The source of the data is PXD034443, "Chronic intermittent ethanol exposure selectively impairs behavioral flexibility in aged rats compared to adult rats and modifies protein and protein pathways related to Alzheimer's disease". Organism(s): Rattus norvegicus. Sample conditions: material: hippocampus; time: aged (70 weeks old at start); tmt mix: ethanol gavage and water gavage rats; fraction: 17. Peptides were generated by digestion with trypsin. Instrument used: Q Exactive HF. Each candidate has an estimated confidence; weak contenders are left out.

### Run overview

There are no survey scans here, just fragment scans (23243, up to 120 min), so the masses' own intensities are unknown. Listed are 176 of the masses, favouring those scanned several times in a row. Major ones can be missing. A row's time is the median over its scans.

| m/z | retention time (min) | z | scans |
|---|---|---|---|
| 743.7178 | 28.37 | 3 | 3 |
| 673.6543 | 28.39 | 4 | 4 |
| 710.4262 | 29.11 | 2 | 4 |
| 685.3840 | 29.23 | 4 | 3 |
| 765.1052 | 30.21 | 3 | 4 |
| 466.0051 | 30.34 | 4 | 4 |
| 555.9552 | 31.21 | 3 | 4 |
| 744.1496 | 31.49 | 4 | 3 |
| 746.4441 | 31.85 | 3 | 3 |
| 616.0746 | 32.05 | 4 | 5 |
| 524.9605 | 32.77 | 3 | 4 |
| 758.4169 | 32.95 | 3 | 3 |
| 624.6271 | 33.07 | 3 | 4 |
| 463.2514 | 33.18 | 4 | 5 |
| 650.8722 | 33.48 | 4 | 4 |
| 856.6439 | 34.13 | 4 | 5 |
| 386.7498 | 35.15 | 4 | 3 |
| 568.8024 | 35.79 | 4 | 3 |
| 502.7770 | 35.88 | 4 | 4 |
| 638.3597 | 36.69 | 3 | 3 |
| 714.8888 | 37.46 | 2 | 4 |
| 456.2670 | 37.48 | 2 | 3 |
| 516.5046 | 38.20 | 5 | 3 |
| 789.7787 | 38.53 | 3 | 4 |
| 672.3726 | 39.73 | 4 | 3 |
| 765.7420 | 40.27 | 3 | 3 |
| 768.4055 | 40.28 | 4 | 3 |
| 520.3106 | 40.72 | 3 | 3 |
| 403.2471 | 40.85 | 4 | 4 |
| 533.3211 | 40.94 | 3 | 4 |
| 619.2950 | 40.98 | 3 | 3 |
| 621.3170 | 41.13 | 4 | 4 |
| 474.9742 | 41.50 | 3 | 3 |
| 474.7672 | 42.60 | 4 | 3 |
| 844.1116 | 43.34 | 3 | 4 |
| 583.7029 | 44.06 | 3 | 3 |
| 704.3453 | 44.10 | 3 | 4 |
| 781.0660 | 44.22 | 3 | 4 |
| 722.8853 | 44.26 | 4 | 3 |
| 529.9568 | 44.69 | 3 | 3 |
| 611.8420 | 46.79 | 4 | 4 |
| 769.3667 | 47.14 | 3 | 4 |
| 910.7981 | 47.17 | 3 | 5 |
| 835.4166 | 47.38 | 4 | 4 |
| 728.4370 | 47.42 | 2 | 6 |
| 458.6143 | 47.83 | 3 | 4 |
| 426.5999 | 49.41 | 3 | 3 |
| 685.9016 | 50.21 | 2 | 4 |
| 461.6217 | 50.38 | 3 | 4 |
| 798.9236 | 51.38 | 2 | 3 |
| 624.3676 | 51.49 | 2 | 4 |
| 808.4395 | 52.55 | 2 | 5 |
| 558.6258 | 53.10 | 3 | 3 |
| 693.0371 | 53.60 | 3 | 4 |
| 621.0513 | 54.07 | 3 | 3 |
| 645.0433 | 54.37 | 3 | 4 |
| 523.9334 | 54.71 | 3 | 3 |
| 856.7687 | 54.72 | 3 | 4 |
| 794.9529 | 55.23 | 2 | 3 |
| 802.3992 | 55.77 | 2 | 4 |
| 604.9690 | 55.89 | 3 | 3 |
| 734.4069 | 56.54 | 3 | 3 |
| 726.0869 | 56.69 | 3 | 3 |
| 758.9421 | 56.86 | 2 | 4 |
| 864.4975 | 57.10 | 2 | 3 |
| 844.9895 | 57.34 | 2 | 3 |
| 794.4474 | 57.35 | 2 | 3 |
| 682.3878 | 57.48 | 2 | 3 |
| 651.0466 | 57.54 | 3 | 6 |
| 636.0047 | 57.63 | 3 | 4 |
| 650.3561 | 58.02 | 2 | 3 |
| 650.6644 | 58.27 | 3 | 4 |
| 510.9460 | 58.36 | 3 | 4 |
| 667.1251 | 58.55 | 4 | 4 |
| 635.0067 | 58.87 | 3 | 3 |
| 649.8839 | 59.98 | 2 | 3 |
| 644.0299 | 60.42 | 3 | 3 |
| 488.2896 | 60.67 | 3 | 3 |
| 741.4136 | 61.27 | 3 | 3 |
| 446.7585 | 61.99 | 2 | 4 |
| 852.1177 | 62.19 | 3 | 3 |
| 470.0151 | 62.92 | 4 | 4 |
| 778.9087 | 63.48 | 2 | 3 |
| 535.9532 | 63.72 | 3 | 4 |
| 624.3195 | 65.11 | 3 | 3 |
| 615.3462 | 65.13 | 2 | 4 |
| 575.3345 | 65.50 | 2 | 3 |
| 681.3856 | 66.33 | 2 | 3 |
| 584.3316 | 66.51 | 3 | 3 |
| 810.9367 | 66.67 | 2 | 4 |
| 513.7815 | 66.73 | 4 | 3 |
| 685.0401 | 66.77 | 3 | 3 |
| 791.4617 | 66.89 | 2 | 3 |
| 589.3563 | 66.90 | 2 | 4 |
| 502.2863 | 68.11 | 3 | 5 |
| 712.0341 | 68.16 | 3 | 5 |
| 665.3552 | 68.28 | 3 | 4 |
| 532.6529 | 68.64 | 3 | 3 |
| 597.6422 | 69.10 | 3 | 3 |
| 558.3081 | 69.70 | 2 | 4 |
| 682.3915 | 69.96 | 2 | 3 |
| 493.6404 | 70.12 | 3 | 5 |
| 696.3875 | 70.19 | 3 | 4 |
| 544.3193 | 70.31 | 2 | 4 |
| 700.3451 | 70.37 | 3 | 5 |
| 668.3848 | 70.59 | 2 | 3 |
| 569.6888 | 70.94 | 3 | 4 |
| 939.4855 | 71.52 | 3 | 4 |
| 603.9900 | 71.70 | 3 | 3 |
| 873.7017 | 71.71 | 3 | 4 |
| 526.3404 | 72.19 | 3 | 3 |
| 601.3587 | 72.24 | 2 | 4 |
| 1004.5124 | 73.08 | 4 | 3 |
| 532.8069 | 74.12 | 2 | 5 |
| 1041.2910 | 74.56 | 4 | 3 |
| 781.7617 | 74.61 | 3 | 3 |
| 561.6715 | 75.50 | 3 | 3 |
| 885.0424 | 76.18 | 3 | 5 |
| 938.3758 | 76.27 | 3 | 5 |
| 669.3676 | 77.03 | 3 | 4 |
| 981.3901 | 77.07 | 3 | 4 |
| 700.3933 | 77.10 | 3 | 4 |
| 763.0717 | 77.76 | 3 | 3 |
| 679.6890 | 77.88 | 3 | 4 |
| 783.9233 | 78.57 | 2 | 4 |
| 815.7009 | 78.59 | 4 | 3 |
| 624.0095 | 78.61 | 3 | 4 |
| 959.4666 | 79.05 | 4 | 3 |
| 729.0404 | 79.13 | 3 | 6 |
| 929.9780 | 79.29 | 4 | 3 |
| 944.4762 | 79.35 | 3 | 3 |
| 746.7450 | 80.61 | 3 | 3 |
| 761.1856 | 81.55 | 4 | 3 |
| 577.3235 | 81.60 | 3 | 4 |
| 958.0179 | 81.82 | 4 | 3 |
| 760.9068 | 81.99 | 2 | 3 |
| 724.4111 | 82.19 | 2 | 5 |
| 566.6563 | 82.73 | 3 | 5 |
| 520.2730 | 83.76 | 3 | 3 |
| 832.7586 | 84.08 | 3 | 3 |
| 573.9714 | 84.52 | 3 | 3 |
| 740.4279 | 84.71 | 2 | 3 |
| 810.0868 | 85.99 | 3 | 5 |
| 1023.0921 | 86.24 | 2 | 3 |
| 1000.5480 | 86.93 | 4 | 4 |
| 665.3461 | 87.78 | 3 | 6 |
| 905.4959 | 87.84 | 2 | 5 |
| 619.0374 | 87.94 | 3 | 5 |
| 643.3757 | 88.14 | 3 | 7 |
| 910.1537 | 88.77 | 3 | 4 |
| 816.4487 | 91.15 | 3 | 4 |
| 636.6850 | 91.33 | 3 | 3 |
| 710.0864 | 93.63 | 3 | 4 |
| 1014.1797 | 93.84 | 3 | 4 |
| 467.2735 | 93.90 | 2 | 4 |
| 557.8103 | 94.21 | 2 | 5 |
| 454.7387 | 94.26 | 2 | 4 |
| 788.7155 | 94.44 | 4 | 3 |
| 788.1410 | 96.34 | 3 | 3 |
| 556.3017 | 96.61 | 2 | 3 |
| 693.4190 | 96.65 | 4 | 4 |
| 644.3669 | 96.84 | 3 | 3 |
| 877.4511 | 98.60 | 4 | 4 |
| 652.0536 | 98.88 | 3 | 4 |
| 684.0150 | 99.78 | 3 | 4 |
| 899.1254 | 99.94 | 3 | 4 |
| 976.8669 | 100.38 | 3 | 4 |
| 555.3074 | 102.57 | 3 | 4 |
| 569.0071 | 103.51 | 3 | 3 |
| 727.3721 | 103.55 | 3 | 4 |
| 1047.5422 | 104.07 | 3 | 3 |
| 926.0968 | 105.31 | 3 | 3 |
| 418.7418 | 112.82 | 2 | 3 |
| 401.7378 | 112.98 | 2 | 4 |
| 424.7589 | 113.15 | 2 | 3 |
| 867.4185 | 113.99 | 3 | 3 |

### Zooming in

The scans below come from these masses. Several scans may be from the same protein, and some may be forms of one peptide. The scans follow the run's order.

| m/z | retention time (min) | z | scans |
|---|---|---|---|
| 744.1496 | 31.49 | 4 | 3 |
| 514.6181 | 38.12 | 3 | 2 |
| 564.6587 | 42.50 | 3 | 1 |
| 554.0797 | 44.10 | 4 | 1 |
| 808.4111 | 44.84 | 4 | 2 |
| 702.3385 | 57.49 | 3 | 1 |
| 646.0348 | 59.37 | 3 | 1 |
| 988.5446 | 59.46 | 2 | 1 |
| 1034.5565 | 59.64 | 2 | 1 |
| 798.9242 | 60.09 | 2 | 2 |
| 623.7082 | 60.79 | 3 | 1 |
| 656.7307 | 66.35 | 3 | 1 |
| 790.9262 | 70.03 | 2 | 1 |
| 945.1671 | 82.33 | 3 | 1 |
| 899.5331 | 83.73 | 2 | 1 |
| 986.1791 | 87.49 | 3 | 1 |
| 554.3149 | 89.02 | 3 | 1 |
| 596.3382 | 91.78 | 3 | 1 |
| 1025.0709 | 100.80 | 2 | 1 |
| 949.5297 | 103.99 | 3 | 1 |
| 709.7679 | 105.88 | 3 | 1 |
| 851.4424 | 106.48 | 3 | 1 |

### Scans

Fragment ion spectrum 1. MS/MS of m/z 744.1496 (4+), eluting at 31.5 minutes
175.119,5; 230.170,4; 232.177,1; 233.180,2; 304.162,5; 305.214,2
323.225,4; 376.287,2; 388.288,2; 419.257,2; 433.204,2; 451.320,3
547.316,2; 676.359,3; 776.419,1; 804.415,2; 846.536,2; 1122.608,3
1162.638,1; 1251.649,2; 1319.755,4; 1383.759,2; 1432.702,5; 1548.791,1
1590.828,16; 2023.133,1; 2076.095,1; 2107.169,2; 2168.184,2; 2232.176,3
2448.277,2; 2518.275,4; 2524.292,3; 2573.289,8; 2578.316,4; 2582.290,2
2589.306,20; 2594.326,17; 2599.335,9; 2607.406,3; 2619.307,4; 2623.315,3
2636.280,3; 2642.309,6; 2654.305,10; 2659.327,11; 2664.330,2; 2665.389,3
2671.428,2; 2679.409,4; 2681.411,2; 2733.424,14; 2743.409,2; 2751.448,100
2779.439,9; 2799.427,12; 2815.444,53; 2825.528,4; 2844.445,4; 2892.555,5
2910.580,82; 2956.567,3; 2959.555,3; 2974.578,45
Fragment annotation:
175.12,y1
304.16,y2
305.21,intact tag
419.26,b1
433.20,y3
547.32,b2
676.36,b3
776.42,a4
804.42,b4
1122.61,y6
1251.65,y7
1319.76,b6-CH4SO
1383.76,b6
1590.83,y10
2023.13,y11
Candidate sequences:
- [TMTpro]-NQEQM[Oxidation]K[TMTpro]PLEEK[TMTpro]QEEER (confidence 0.90)
Protein: 26S proteasome regulatory subunit 4 (Psmc1, P62193)

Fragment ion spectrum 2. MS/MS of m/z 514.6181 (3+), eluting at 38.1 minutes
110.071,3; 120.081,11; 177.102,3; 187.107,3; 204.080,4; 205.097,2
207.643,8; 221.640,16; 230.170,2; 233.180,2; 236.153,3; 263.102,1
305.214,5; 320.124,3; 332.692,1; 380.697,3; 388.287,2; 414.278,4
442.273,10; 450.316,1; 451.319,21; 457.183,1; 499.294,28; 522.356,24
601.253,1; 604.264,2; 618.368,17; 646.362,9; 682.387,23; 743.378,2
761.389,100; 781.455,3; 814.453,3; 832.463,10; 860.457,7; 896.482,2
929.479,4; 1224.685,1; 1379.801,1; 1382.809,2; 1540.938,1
Fragment annotation:
110.07,imm(H)
120.08,imm(F)
177.10,internal GF-CO
205.10,internal GF
221.64,b1++
263.10,internal FD
305.21,intact tag
320.12,internal GFD
414.28,a1
442.27,b1
451.32,y1
499.29,b2
522.36,y2
618.37,a3
646.36,b3
682.39,y3
743.38,b4-H2O
761.39,b4
781.46,y4
832.46,a5
860.46,b5
896.48,y5
Candidate sequences:
- [TMTpro]-HGFDVC[Carbamidomethyl]AK[TMTpro] (confidence 0.99)
Protein: Solute carrier family 12 member 5 (Slc12a5, Q63633)

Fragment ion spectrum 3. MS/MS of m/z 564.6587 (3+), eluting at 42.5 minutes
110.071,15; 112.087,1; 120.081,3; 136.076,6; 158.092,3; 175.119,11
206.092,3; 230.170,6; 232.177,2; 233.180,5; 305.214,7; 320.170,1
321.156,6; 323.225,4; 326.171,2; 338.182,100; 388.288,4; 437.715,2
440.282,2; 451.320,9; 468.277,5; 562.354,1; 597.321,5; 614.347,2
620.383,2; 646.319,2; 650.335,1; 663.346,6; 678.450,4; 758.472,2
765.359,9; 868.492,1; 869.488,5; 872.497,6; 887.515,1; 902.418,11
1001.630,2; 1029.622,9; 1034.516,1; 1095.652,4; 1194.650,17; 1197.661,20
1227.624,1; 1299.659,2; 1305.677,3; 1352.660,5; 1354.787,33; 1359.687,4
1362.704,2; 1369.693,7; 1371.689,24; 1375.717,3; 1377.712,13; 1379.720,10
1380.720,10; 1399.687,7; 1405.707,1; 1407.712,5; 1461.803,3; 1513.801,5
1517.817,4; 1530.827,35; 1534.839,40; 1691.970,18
Fragment annotation:
112.09,imm(R-NH3)
136.08,imm(Y)
158.09,y1-NH3
175.12,y1
305.21,intact tag
320.17,y2-H2O
321.16,y2-NH3
326.17,internal PLD
338.18,y2
440.28,a1
468.28,b1
597.32,b2
620.38,b5++
646.32,y5-NH3
663.35,y5
758.47,internal K[TMTpro]PLD
1001.63,a3
1029.62,b3
1095.65,y6
1354.79,b6
1691.97,precursor
Candidate sequences:
- [TMTpro]-YEK[TMTpro]PLDYR (confidence 0.99)
Protein: E3 ubiquitin-protein ligase HECTD3 (Hectd3, F1LVZ9)

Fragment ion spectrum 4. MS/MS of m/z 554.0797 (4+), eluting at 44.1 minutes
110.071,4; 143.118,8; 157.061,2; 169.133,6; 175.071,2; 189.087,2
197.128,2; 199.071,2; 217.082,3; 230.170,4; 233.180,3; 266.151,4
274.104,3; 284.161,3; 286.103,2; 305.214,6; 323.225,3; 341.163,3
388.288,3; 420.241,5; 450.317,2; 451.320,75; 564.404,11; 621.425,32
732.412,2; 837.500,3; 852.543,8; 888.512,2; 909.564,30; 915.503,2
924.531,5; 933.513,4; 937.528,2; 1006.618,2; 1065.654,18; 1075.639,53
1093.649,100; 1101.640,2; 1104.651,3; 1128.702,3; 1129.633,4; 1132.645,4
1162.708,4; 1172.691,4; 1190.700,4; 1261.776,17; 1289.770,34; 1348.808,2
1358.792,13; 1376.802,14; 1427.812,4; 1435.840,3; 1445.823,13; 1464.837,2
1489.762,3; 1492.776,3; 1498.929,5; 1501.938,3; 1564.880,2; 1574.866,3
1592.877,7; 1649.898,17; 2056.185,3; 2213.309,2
Fragment annotation:
157.06,internal SS-H2O
169.13,internal PV-CO
175.07,internal SS
189.09,internal SE-CO
197.13,internal PV
199.07,internal SE-H2O
217.08,internal SE
266.15,internal SPV-H2O
274.10,internal SEG
284.16,internal SPV
305.21,intact tag
420.24,b1
451.32,y1
564.40,y2
621.43,y3
837.50,y5
852.54,b2
909.56,b3
924.53,y6
1006.62,b4
1065.65,a5
1075.64,b5-H2O
1093.65,b5
1162.71,a6
1172.69,b6-H2O
1190.70,b6
1261.78,a7
1289.77,b7
1348.81,a8
1358.79,b8-H2O
1376.80,b8
1445.82,b9-H2O
1564.88,a10
1574.87,b10-H2O
1592.88,b10
1649.90,b11
Candidate sequences:
- [TMTpro]-N[Deamidated]K[TMTpro]GPSPVSSEGIK[TMTpro] (confidence 0.99)
Protein: Solute carrier family 12 member 5 (Slc12a5, Q63633)

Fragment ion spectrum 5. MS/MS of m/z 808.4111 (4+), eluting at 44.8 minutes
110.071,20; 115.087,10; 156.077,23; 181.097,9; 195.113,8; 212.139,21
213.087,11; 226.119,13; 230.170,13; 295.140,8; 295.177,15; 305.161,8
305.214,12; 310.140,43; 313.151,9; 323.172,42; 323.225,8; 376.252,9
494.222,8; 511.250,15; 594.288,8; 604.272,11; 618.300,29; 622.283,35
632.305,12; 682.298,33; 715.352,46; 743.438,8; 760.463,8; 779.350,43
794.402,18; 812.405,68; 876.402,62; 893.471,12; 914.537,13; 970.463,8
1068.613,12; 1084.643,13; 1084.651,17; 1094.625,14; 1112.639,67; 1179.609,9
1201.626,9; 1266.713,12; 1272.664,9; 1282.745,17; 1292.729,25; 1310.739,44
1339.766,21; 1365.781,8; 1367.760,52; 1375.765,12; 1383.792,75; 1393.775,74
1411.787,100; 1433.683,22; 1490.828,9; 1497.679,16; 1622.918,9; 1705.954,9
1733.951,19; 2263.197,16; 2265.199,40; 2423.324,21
Fragment annotation:
110.07,imm(H)
156.08,y1
295.14,internal PSQ-H2O
305.21,intact tag
310.14,internal PPD
313.15,internal PSQ
323.17,internal PPQ
494.22,y9-NH3++
618.30,y6-CH4SO
622.28,internal PPDPSQ
632.31,internal PPQPPD
682.30,y6
715.35,y7-CH4SO
743.44,b4-NH3
760.46,b4
779.35,y7
812.41,y8-CH4SO
876.40,y8
914.54,b6
1084.64,a8
1094.63,b8-H2O
1112.64,b8
1282.75,a10
1292.73,b10-H2O
1310.74,b10
1383.79,a11
1393.78,b11-H2O
1411.79,b11
1433.68,y14-CH4SO
1490.83,b12-H2O
1497.68,y14
1705.95,a14
1733.95,b14
Candidate sequences:
- [TMTpro]-RPTTPGPTPTTPPQPPDPSQPPPGPM[Oxidation]QH (confidence 0.90)
Protein: E3 ubiquitin-protein ligase PPP1R11 (Ppp1r11, Q6MFY6)

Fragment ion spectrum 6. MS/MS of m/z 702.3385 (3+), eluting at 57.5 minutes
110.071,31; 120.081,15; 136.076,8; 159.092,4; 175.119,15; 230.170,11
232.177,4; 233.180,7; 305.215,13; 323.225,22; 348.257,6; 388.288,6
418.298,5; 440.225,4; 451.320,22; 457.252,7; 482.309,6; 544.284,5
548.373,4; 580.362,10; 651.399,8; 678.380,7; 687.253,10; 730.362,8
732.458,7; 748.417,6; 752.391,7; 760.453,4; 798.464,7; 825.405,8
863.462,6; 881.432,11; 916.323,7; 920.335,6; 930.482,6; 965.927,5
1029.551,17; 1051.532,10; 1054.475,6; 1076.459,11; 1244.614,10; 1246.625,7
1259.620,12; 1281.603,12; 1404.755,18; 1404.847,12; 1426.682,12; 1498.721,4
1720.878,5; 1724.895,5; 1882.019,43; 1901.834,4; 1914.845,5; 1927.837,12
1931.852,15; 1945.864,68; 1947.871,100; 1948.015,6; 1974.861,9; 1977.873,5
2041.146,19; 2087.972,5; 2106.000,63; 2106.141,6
Fragment annotation:
136.08,imm(Y)
159.09,imm(W)
175.12,y1
305.22,intact tag
440.23,y4-NH3
457.25,y4
544.28,y5
730.36,y6
930.48,y8
1029.55,y9
1076.46,b6
Candidate sequences:
- [TMTpro]-NQYDNDVTVWSPQGR with a sodium ion in place of a proton (+21.982 Da) (unlocalised) (confidence 0.40)
Protein: Proteasome subunit alpha type-1 (Psma1, P18420), if the peptide is right

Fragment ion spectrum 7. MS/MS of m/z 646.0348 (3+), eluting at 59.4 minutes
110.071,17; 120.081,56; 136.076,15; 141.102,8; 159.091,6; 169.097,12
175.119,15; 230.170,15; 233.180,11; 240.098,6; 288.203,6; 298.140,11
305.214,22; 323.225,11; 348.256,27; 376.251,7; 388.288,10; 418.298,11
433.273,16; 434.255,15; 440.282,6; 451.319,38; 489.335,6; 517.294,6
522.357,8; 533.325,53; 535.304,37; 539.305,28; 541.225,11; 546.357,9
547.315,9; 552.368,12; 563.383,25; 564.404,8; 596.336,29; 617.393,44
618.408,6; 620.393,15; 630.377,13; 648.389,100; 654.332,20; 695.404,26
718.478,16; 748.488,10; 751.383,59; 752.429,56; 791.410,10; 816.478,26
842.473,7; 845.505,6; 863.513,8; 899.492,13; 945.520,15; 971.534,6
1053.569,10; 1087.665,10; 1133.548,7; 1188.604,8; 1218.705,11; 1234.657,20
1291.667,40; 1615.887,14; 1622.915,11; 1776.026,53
Fragment annotation:
298.14,internal PAE
305.21,intact tag
434.26,b1
451.32,y1
517.29,b2-H2O
535.30,b2
541.23,internal PAEQD
552.37,y2
596.34,y8++
617.39,y3-H2O
620.39,a3
630.38,b3-H2O
648.39,b3
748.49,y4
816.48,b5
845.51,y5-H2O
863.51,y5
945.52,b6
1188.60,b8
Candidate sequences:
- [TMTpro]-ETLPAEQDLT[Dehydrated]TK[TMTpro] (confidence 0.85)
Protein: Proteasome subunit alpha type-1 (Psma1, P18420)

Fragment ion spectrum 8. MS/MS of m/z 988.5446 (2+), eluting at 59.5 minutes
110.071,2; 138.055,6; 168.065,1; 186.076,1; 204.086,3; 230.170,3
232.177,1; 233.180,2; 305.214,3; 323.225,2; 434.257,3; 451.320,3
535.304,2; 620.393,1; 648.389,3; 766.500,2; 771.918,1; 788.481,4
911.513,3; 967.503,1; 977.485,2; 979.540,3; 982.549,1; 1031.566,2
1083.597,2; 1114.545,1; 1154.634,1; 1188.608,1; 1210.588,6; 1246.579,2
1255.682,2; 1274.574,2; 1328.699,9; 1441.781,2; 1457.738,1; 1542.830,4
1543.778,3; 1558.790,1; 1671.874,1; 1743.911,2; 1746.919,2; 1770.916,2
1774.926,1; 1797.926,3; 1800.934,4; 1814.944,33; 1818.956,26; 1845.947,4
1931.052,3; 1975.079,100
Fragment annotation:
305.21,intact tag
434.26,b1
451.32,y1
535.30,b2
620.39,a3
648.39,b3
766.50,y4
771.92,y11++
979.54,precursor-H2O++
1031.57,y6
1210.59,b8
1328.70,y9
1441.78,y10
1542.83,y11
Candidate sequences:
- [TMTpro]-ETLPAEQDLTTK[TMTpro] with a sodium ion in place of a proton (+21.982 Da); the site is not settled (confidence 0.40)
Protein: Proteasome subunit alpha type-1 (Psma1, P18420), if the peptide is right

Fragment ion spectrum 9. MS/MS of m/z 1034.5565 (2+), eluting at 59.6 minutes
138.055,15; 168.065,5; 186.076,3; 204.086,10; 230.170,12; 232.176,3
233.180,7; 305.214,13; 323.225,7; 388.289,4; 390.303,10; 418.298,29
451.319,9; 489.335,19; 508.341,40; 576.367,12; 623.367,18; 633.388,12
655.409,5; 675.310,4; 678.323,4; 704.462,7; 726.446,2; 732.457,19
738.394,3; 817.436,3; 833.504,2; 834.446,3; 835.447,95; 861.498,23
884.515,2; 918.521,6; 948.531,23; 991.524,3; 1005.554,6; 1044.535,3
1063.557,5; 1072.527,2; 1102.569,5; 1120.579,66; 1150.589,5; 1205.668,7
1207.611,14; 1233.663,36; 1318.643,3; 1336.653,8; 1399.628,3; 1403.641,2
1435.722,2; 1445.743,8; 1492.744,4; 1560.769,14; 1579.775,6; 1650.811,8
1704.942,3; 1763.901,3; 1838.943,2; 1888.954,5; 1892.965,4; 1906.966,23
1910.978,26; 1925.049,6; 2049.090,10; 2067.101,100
Fragment annotation:
305.21,intact tag
390.30,a1
418.30,b1
451.32,y1
489.34,b2
508.34,y2
576.37,b3
623.37,y3
633.39,b4
704.46,a5
732.46,b5
738.39,y4
817.44,y5-H2O
833.50,a6
835.45,y5
861.50,b6
918.52,b7
948.53,y6
1005.55,b8
1063.56,y7
1102.57,b9-H2O
1120.58,b9
1150.59,y8
1205.67,a10
1207.61,y9
1233.66,b10
1318.64,y10-H2O
1336.65,y10
1435.72,y11
1445.74,b12
1492.74,y12
1560.77,b13
1579.78,y13
1650.81,y14
Candidate sequences:
- [TMTpro]-LASGVEGSDIPDDGK[TMTpro] (confidence 0.99)
Protein: Serine/threonine-protein kinase OSR1 (Oxsr1, A0A8I5ZNK2)

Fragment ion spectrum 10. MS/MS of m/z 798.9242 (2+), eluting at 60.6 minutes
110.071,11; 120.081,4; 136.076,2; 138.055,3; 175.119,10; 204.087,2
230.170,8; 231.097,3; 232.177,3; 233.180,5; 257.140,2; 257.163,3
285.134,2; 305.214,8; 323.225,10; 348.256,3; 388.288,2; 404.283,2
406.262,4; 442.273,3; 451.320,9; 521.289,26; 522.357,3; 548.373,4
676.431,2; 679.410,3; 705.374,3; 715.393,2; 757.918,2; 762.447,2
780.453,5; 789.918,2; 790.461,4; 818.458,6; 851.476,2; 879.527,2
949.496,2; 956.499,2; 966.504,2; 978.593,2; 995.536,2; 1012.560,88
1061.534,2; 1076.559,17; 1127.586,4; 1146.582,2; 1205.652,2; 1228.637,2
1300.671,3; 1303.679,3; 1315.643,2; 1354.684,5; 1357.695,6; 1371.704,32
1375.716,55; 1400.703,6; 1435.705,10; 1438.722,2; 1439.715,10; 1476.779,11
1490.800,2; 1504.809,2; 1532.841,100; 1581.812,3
Fragment annotation:
175.12,y1
257.16,y2-NH3
305.21,intact tag
406.26,b1
521.29,b2
705.37,b4
715.39,y7-CH4SO
789.92,precursor-H2O++
790.46,a5
818.46,b5
949.50,b6
1012.56,y10-CH4SO
1076.56,y10
1127.59,y11-CH4SO
1146.58,b9-CH4SO
Candidate sequences:
- [TMTpro]-TDPSIMGGM[Oxidation]IVR (confidence 0.75)
- [TMTpro]-TDPSIM[Oxidation]GGMIVR (confidence 0.15)
Positional isomers that this scan does not fully resolve.
Protein: ATP synthase peripheral stalk subunit OSCP, mitochondrial (Atp5po, Q06647)

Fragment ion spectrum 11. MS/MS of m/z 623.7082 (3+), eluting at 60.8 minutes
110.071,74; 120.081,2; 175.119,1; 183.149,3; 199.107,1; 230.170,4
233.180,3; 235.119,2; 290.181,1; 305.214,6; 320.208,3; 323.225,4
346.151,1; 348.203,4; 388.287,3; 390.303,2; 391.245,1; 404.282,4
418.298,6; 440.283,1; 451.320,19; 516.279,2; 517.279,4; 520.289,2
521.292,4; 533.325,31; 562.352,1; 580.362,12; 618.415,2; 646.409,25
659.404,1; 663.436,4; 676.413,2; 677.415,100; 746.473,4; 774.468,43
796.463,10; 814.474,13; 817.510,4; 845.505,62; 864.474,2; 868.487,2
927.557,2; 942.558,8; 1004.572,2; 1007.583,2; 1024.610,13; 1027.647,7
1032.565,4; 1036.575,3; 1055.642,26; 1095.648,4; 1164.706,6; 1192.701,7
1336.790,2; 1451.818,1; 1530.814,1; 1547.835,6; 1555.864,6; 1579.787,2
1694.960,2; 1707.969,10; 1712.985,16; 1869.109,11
Fragment annotation:
110.07,imm(H)
235.12,internal HP
305.21,intact tag
348.20,internal PLH
390.30,a1
418.30,b1
451.32,y1
533.33,b2
562.35,y2-H2O
580.36,y2
618.42,a3
646.41,b3
659.40,y3-H2O
677.42,y3
746.47,a4
774.47,b4
796.46,y4-H2O
814.47,y4
817.51,a5
845.51,b5
927.56,y5
942.56,b6
1007.58,y6-NH3
1024.61,y6
1027.65,a7
1055.64,b7
1095.65,y7
1164.71,a8
1192.70,b8
1336.79,y9
1451.82,y10
1869.11,precursor
Candidate sequences:
- [TMTpro]-LDIQAPLHPEK[TMTpro] (confidence 0.99)
Protein: Mitochondrial disaggregase (Clpb, Q9WTT2)

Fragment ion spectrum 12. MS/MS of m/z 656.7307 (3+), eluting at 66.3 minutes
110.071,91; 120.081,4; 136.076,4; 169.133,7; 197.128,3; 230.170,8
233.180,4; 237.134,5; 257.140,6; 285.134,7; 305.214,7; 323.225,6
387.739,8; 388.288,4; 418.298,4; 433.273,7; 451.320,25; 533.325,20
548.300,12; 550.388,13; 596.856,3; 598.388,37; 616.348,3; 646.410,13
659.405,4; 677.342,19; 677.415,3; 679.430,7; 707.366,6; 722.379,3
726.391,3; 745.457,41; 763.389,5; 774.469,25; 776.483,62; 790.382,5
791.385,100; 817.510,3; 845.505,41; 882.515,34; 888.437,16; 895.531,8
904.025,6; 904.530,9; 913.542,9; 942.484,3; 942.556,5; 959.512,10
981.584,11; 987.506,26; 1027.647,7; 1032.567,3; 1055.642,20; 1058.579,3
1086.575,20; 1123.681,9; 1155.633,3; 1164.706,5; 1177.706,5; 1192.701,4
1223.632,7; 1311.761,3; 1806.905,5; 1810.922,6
Against scan 11, the neutral mass is about 99.07 Da heavier. Recurring here: scan 11's b1, b2, b3, b4, b5, b6, b7 and b8. Shifted by that mass: scan 11's y1 to 550.39 (y2 here), y2 to 679.43 (y3 here), y3 to 776.48 (y4 here), y4 to 913.54 (y5 here), y6 to 1123.68 (y7 here).
Fragment annotation:
110.07,imm(H)
305.21,intact tag
418.30,b1
533.33,b2
550.39,y2
596.86,b8++
646.41,b3
659.41,internal PEK[TMTpro]
679.43,y3
774.47,b4
776.48,y4
817.51,a5
845.51,b5
895.53,y5-H2O
913.54,y5
942.56,b6
1027.65,a7
1055.64,b7
1123.68,y7
1164.71,a8
1192.70,b8
Candidate sequences:
- [TMTpro]-LDIQAPLHPEK[TMTpro]V (confidence 0.99)
Protein: Mitochondrial disaggregase (Clpb, Q9WTT2)

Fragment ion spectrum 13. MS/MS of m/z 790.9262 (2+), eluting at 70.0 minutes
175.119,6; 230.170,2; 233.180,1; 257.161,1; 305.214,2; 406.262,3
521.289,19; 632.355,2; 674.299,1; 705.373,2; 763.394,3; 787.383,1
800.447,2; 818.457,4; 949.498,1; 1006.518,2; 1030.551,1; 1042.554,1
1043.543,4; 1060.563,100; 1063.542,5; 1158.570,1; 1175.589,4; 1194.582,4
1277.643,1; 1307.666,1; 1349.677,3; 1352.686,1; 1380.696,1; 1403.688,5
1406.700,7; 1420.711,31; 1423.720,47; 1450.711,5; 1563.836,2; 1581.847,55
Fragment annotation:
175.12,y1
257.16,y2-NH3
305.21,intact tag
406.26,b1
521.29,b2
632.36,y6
705.37,b4
763.39,y7
800.45,b5-H2O
818.46,b5
949.50,b6
1006.52,b7
1042.55,y10-H2O
1043.54,y10-NH3
1060.56,y10
1063.54,b8
1158.57,y11-NH3
1175.59,y11
1194.58,b9
1307.67,b10
Candidate sequences:
- [TMTpro]-TDPSIMGGMIVR (confidence 0.99)
Protein: ATP synthase peripheral stalk subunit OSCP, mitochondrial (Atp5po, Q06647)

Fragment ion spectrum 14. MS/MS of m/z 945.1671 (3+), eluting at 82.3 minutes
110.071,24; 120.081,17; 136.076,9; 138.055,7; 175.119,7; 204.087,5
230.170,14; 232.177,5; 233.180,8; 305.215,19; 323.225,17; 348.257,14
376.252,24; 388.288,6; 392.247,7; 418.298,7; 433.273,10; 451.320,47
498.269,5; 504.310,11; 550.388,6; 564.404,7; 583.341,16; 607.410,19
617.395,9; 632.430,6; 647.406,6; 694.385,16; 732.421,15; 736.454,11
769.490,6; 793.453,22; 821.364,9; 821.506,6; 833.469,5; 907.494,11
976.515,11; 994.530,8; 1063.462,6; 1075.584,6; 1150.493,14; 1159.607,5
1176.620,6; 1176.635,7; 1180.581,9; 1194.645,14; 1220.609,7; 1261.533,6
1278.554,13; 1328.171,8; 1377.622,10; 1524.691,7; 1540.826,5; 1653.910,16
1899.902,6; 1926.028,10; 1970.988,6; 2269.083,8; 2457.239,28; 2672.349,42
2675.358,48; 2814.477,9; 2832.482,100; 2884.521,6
Fragment annotation:
136.08,imm(Y)
305.22,intact tag
348.26,a1
376.25,b1
451.32,y1
564.40,y2
821.51,y4
976.52,b6-H2O
1180.58,b8
1220.61,y19-H2O++
1540.83,y11
1653.91,y12
1899.90,b15
Candidate sequences:
- [TMTpro]-APQETYADIGGLDNQIQEIK[TMTpro] + a sodium ion in place of a proton (+21.982 Da) (site open) (confidence 0.40)
Protein: 26S proteasome regulatory subunit 4 (Psmc1, P62193), if the peptide is right

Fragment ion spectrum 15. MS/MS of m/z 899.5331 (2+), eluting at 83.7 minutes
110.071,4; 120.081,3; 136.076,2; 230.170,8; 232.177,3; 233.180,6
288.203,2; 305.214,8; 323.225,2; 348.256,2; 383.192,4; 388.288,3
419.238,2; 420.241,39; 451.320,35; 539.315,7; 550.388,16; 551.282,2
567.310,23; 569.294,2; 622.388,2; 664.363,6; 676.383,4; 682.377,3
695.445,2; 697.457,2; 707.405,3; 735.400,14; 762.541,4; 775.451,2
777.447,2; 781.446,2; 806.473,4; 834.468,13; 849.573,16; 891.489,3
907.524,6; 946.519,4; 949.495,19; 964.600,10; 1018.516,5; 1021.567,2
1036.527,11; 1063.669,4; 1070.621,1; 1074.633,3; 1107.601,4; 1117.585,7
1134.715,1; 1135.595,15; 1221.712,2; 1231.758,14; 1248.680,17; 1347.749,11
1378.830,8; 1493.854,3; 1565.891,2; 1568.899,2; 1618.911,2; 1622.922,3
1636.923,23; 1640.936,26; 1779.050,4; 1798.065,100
Fragment annotation:
120.08,imm(F)
305.21,intact tag
383.19,internal PAVD
420.24,b1
451.32,y1
539.32,a2
550.39,y2
567.31,b2
569.29,internal PAVDSV
664.36,b3
707.41,a4
735.40,b4
762.54,y4
806.47,a5
834.47,b5
849.57,y5
949.50,b6
964.60,y6
1018.52,b7-H2O
1036.53,b7
1063.67,y7
1107.60,a8
1117.59,b8-H2O
1134.72,y8
1135.60,b8
1231.76,y9
1248.68,b9
1347.75,b10
1378.83,y10
1798.07,precursor
Candidate sequences:
- [TMTpro]-DFPAVDSVLVK[TMTpro] (confidence 0.99)
Protein: E3 ubiquitin-protein ligase HECTD3 (Hectd3, F1LVZ9)

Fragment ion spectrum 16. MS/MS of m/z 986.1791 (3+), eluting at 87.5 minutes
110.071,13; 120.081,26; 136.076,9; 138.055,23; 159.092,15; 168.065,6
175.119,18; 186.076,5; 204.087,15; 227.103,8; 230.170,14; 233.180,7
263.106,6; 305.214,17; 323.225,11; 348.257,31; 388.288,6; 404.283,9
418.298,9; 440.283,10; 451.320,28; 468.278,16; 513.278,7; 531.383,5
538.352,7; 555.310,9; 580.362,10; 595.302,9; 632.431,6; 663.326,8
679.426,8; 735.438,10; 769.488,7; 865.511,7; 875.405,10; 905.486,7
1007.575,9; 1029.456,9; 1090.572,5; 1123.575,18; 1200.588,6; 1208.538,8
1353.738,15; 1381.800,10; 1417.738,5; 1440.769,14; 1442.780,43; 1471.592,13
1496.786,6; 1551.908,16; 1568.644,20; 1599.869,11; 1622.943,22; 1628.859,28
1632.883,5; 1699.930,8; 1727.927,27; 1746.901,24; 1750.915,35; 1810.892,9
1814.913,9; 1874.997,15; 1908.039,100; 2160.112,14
Fragment annotation:
120.08,imm(F)
159.09,imm(W)
305.21,intact tag
451.32,y1
580.36,y2
679.43,y3
865.51,y4
905.49,b6
1090.57,b8
Candidate sequences:
- [TMTpro]-DSLEGVGQGGPGAEEGSFIWVEK[TMTpro] (confidence 0.90)
Protein: RCG51505, isoform CRA_a (Palm3, A6IYB5)

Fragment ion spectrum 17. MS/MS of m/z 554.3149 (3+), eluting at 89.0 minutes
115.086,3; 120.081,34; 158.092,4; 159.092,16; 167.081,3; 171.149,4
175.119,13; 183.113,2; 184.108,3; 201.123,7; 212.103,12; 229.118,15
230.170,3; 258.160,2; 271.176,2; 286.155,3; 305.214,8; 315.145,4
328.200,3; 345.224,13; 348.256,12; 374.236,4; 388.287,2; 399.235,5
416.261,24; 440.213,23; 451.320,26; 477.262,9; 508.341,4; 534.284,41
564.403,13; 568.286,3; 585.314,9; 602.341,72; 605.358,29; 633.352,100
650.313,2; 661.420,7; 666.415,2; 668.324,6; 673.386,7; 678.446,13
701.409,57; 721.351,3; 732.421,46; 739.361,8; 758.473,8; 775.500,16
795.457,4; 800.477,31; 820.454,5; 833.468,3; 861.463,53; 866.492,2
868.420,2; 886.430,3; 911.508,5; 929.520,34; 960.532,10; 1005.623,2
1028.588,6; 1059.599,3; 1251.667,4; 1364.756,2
Fragment annotation:
158.09,y1-NH3
159.09,imm(W)
175.12,y1
201.12,internal VE-CO
229.12,internal VE
258.16,internal VW-CO
271.18,y2-NH3
286.16,internal VW
305.21,intact tag
315.15,internal WAG
328.20,y3-NH3
345.22,y3
399.24,y4-NH3
416.26,y4
477.26,b2
534.28,b3
585.31,y5-NH3
602.34,y5
605.36,a4
633.35,b4
701.41,y6
732.42,b5
800.48,y7
833.47,a6
861.46,b6
911.51,y8-H2O
929.52,y8
960.53,b7
1028.59,y9
1059.60,b8
Candidate sequences:
- [TMTpro]-GDGVVEVVWAGLR (confidence 0.99)
Protein: RCG51505, isoform CRA_a (Palm3, A6IYB5)

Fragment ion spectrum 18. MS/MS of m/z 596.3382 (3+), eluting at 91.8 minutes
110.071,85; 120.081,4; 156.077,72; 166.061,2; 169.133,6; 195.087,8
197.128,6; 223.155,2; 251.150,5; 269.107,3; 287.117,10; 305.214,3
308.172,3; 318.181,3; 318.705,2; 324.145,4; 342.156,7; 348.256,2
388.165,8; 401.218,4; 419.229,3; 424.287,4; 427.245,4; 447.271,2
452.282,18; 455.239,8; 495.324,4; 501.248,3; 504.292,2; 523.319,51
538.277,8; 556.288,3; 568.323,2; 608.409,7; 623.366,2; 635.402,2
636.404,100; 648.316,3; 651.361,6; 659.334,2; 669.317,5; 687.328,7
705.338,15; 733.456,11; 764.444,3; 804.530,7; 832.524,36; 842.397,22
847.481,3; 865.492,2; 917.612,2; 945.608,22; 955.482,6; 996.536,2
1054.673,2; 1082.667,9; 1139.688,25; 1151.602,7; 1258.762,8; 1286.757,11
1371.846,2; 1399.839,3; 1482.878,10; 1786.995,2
Fragment annotation:
110.07,imm(H)
120.08,imm(F)
156.08,y1
169.13,internal PV-CO
195.09,internal HG
197.13,internal PV
223.16,internal LH-CO
251.15,internal LH
269.11,y2-H2O
287.12,y2
305.21,intact tag
308.17,internal LHG
318.18,internal GFI
342.16,internal HGF
388.17,y3
419.23,internal GFIT
424.29,a1
447.27,internal PVLH
452.28,b1
455.24,internal LHGF
495.32,a2
501.25,y4
504.29,internal PVLHG
523.32,b2
608.41,a3
636.40,b3
648.32,y5
651.36,internal PVLHGF
687.33,y6-H2O
705.34,y6
733.46,b4
804.53,a5
832.52,b5
842.40,y7
917.61,a6
945.61,b6
955.48,y8
1054.67,a7
1082.67,b7
1139.69,b8
1151.60,y10
1258.76,a9
1286.76,b9
1371.85,a10
1399.84,b10
1482.88,b11-H2O
1787.00,precursor
Candidate sequences:
- [TMTpro]-FALPVLHGFITMH (confidence 0.99)
Protein: Phosphatidylinositol-3-phosphatase SAC1 (Sacm1l, Q9ES21)

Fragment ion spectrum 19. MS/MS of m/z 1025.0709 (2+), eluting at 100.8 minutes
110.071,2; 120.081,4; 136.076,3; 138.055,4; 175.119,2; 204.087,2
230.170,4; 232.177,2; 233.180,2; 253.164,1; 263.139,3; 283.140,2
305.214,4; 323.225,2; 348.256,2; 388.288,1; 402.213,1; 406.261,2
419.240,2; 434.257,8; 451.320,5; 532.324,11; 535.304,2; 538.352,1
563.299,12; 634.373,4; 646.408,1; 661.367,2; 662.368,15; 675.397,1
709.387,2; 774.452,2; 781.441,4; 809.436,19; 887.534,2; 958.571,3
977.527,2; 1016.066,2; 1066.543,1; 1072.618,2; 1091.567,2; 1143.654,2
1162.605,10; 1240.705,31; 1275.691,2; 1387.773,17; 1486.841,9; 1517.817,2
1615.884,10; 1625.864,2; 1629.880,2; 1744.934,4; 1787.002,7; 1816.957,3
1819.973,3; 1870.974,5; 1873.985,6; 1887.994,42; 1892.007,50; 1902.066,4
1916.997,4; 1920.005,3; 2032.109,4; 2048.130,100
Fragment annotation:
120.08,imm(F)
263.14,y2
283.14,internal PAN
305.21,intact tag
402.21,y3-NH3
406.26,a1
419.24,y3
434.26,b1
532.32,y4
535.30,a2
563.30,b2
634.37,a3
661.37,y5
662.37,b3
774.45,y6
781.44,a4
809.44,b4
887.53,y7
958.57,y8
977.53,b6
1016.07,precursor-H2O++
1072.62,y9
1091.57,b7
1143.65,y10
1162.61,b8
1240.71,y11
1275.69,b9
1387.77,y12
1486.84,y13
1517.82,b11
1615.88,y14
1787.00,b13
Candidate sequences:
- [TMTpro]-EEVFPANALLEIRPF (confidence 0.99)
Protein: PTB-containing, cubilin and LRP1-interacting protein (Pid1, Q7TPA0)

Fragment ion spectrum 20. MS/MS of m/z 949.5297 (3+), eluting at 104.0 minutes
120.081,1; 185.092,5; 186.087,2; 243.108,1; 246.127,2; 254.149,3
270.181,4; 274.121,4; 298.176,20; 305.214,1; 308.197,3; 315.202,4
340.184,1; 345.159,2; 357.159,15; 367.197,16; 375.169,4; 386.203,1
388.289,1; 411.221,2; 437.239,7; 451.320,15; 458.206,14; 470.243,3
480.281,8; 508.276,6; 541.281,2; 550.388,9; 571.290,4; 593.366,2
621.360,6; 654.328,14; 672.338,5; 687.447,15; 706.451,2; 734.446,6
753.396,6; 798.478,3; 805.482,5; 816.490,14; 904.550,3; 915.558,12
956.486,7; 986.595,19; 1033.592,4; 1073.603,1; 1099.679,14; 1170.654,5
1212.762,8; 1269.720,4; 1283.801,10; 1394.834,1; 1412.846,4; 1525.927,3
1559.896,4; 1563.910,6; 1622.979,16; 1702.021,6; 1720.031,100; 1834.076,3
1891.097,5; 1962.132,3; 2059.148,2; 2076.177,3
Fragment annotation:
185.09,b2
186.09,internal NA
243.11,internal NAG
246.13,internal LC[Carbamidomethyl]-CO
270.18,a3
274.12,internal LC[Carbamidomethyl]
298.18,b3
305.21,intact tag
308.20,internal PPL
340.18,internal PLE
345.16,internal ALC[Carbamidomethyl]
357.16,internal C[Carbamidomethyl]LT-H2O
375.17,internal C[Carbamidomethyl]LT
386.20,internal TVNA
411.22,internal PLEA
437.24,internal PPLE
451.32,y1
458.21,b4
508.28,internal PPLEA
550.39,y2
571.29,b5
621.36,internal PPLEAL
654.33,b6-H2O
672.34,b6
687.45,y3
753.40,b7-H2O
798.48,y4-H2O
816.49,y4
915.56,y5
956.49,b9
986.60,y6
1099.68,y7
1212.76,y8
1283.80,y9
1394.83,y10-H2O
1412.85,y10
1525.93,y11
1622.98,y12
1702.02,y13-H2O
1720.03,y13
1834.08,y14
1891.10,y15
1962.13,y16
2059.15,y17-NH3
2076.18,y17
Candidate sequences:
- [Acetyl]-AALC[Carbamidomethyl]LTVNAGNPPLEALLAVEHVK[TMTpro] (confidence 0.99)
Protein: Bifunctional glutamate/proline--tRNA ligase (Eprs1, A0A8I6GJ92)

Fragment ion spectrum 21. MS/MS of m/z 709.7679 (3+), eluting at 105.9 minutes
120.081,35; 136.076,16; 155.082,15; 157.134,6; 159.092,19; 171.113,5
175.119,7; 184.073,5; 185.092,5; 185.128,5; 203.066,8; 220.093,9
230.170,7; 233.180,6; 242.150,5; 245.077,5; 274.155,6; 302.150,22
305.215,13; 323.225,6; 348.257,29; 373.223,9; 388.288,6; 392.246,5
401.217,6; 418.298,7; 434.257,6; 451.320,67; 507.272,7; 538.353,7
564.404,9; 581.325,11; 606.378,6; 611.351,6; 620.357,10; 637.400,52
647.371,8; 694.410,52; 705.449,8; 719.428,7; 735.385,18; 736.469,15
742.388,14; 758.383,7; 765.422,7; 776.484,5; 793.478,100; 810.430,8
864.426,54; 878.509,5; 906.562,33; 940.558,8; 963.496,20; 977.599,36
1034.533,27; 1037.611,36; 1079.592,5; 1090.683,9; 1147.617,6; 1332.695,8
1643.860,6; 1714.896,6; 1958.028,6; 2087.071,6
Fragment annotation:
120.08,imm(F)
155.08,internal PG
157.13,internal LA-CO
159.09,imm(W)
185.13,internal LA
302.15,internal PGF
305.22,intact tag
401.22,internal PGFV
434.26,b1
451.32,y1
581.33,b2
637.40,y2
694.41,b3
736.47,y3
793.48,b4
906.56,b5
940.56,y5
977.60,b6
1037.61,y6
1090.68,b7
Candidate sequences:
- [TMTpro]-EFLVLALPGFVWK[TMTpro] (confidence 0.99)
Protein: E3 ubiquitin-protein ligase HECTD3 (Hectd3, F1LVZ9)

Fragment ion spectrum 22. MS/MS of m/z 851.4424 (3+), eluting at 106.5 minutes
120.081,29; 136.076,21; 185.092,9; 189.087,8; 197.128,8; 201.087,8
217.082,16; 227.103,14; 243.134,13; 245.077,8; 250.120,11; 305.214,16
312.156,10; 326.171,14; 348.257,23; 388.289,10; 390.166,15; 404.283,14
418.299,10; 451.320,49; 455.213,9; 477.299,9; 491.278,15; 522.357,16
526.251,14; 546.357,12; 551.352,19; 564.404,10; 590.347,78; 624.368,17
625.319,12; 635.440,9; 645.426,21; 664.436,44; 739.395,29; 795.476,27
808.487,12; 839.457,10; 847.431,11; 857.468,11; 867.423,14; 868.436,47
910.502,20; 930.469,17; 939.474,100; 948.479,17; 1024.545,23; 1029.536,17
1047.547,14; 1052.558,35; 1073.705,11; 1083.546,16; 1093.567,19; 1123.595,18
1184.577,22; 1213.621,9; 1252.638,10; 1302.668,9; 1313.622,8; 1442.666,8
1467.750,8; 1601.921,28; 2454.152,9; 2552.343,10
Fragment annotation:
120.08,imm(F)
243.13,y2-H2O
305.21,intact tag
491.28,b2
590.35,b3
847.43,b5
930.47,b6-H2O
948.48,b6
1029.54,b7-H2O
1047.55,b7
1302.67,b10-H2O
1467.75,b11
Candidate sequences:
- [TMTpro]-GEVPC[Carbamidomethyl]TVTTAFPLDEAVLSEL (confidence 0.90)
Protein: ATP synthase peripheral stalk subunit OSCP, mitochondrial (Atp5po, Q06647)

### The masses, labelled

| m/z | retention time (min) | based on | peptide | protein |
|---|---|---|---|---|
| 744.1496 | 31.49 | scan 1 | [TMTpro]-NQEQM[Oxidation]K[TMTpro]PLEEK[TMTpro]QEEER | Psmc1 |
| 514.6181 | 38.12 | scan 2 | [TMTpro]-HGFDVC[Carbamidomethyl]AK[TMTpro] | Slc12a5 |
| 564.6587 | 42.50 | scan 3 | [TMTpro]-YEK[TMTpro]PLDYR | Hectd3 |
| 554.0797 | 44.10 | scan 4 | [TMTpro]-N[Deamidated]K[TMTpro]GPSPVSSEGIK[TMTpro] | Slc12a5 |
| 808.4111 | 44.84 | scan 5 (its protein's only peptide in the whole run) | [TMTpro]-RPTTPGPTPTTPPQPPDPSQPPPGPM[Oxidation]QH | Ppp1r11 (rests on one peptide) |
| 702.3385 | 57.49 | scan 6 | [TMTpro]-NQYDNDVTVWSPQGR plus a sodium ion in place of a proton (+21.982 Da), site not determined (only a guess) | Psma1, if the peptide is right |
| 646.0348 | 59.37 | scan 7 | [TMTpro]-ETLPAEQDLT[Dehydrated]TK[TMTpro] | Psma1 |
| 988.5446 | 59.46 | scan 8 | [TMTpro]-ETLPAEQDLTTK[TMTpro] with a sodium ion in place of a proton (+21.982 Da) (unlocalised) (only a guess) | Psma1, if the peptide is right |
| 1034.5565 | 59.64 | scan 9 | [TMTpro]-LASGVEGSDIPDDGK[TMTpro] | Oxsr1 |
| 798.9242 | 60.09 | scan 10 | [TMTpro]-TDPSIMGGM[Oxidation]IVR (site uncertain) | Atp5po |
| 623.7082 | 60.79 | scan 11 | [TMTpro]-LDIQAPLHPEK[TMTpro] | Clpb |
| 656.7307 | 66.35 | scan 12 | [TMTpro]-LDIQAPLHPEK[TMTpro]V | Clpb |
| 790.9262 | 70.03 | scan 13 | [TMTpro]-TDPSIMGGMIVR | Atp5po |
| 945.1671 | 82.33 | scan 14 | [TMTpro]-APQETYADIGGLDNQIQEIK[TMTpro] and a sodium ion in place of a proton (+21.982 Da), position not fixed by the fragments (only a guess) | Psmc1, if the peptide is right |
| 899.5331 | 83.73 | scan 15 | [TMTpro]-DFPAVDSVLVK[TMTpro] | Hectd3 |
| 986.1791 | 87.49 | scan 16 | [TMTpro]-DSLEGVGQGGPGAEEGSFIWVEK[TMTpro] | Palm3 |
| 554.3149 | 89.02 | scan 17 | [TMTpro]-GDGVVEVVWAGLR | Palm3 |
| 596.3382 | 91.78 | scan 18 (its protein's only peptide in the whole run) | [TMTpro]-FALPVLHGFITMH | Sacm1l (rests on one peptide) |
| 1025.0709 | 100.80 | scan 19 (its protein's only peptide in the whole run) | [TMTpro]-EEVFPANALLEIRPF | Pid1 (rests on one peptide) |
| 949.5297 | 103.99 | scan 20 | [Acetyl]-AALC[Carbamidomethyl]LTVNAGNPPLEALLAVEHVK[TMTpro] | Eprs1 |
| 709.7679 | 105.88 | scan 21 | [TMTpro]-EFLVLALPGFVWK[TMTpro] | Hectd3 |
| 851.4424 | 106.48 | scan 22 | [TMTpro]-GEVPC[Carbamidomethyl]TVTTAFPLDEAVLSEL | Atp5po |

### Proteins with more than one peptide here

- Scans 2 and 4: 2 peptides of Solute carrier family 12 member 5 (Slc12a5, Q63633). These scans cover residues 320-327 and 1041-1053 of its 1139 residues.
- Scans 3, 15 and 21: 3 peptides of E3 ubiquitin-protein ligase HECTD3 (Hectd3, F1LVZ9). These scans cover residues 512-519, 613-625 and 637-647 of its 861 residues.
- Scans 10, 13 and 22: 2 peptides of ATP synthase peripheral stalk subunit OSCP, mitochondrial (Atp5po, Q06647). These scans cover residues 137-157 and 177-188 of its 213 residues.
- Scans 11 and 12: 2 peptides of Mitochondrial disaggregase (Clpb, Q9WTT2). These scans cover residues 662-673 of its 677 residues.
- Scans 16 and 17: 2 peptides of RCG51505, isoform CRA_a (Palm3, A6IYB5). These scans cover residues 224-236 and 334-356 of its 733 residues.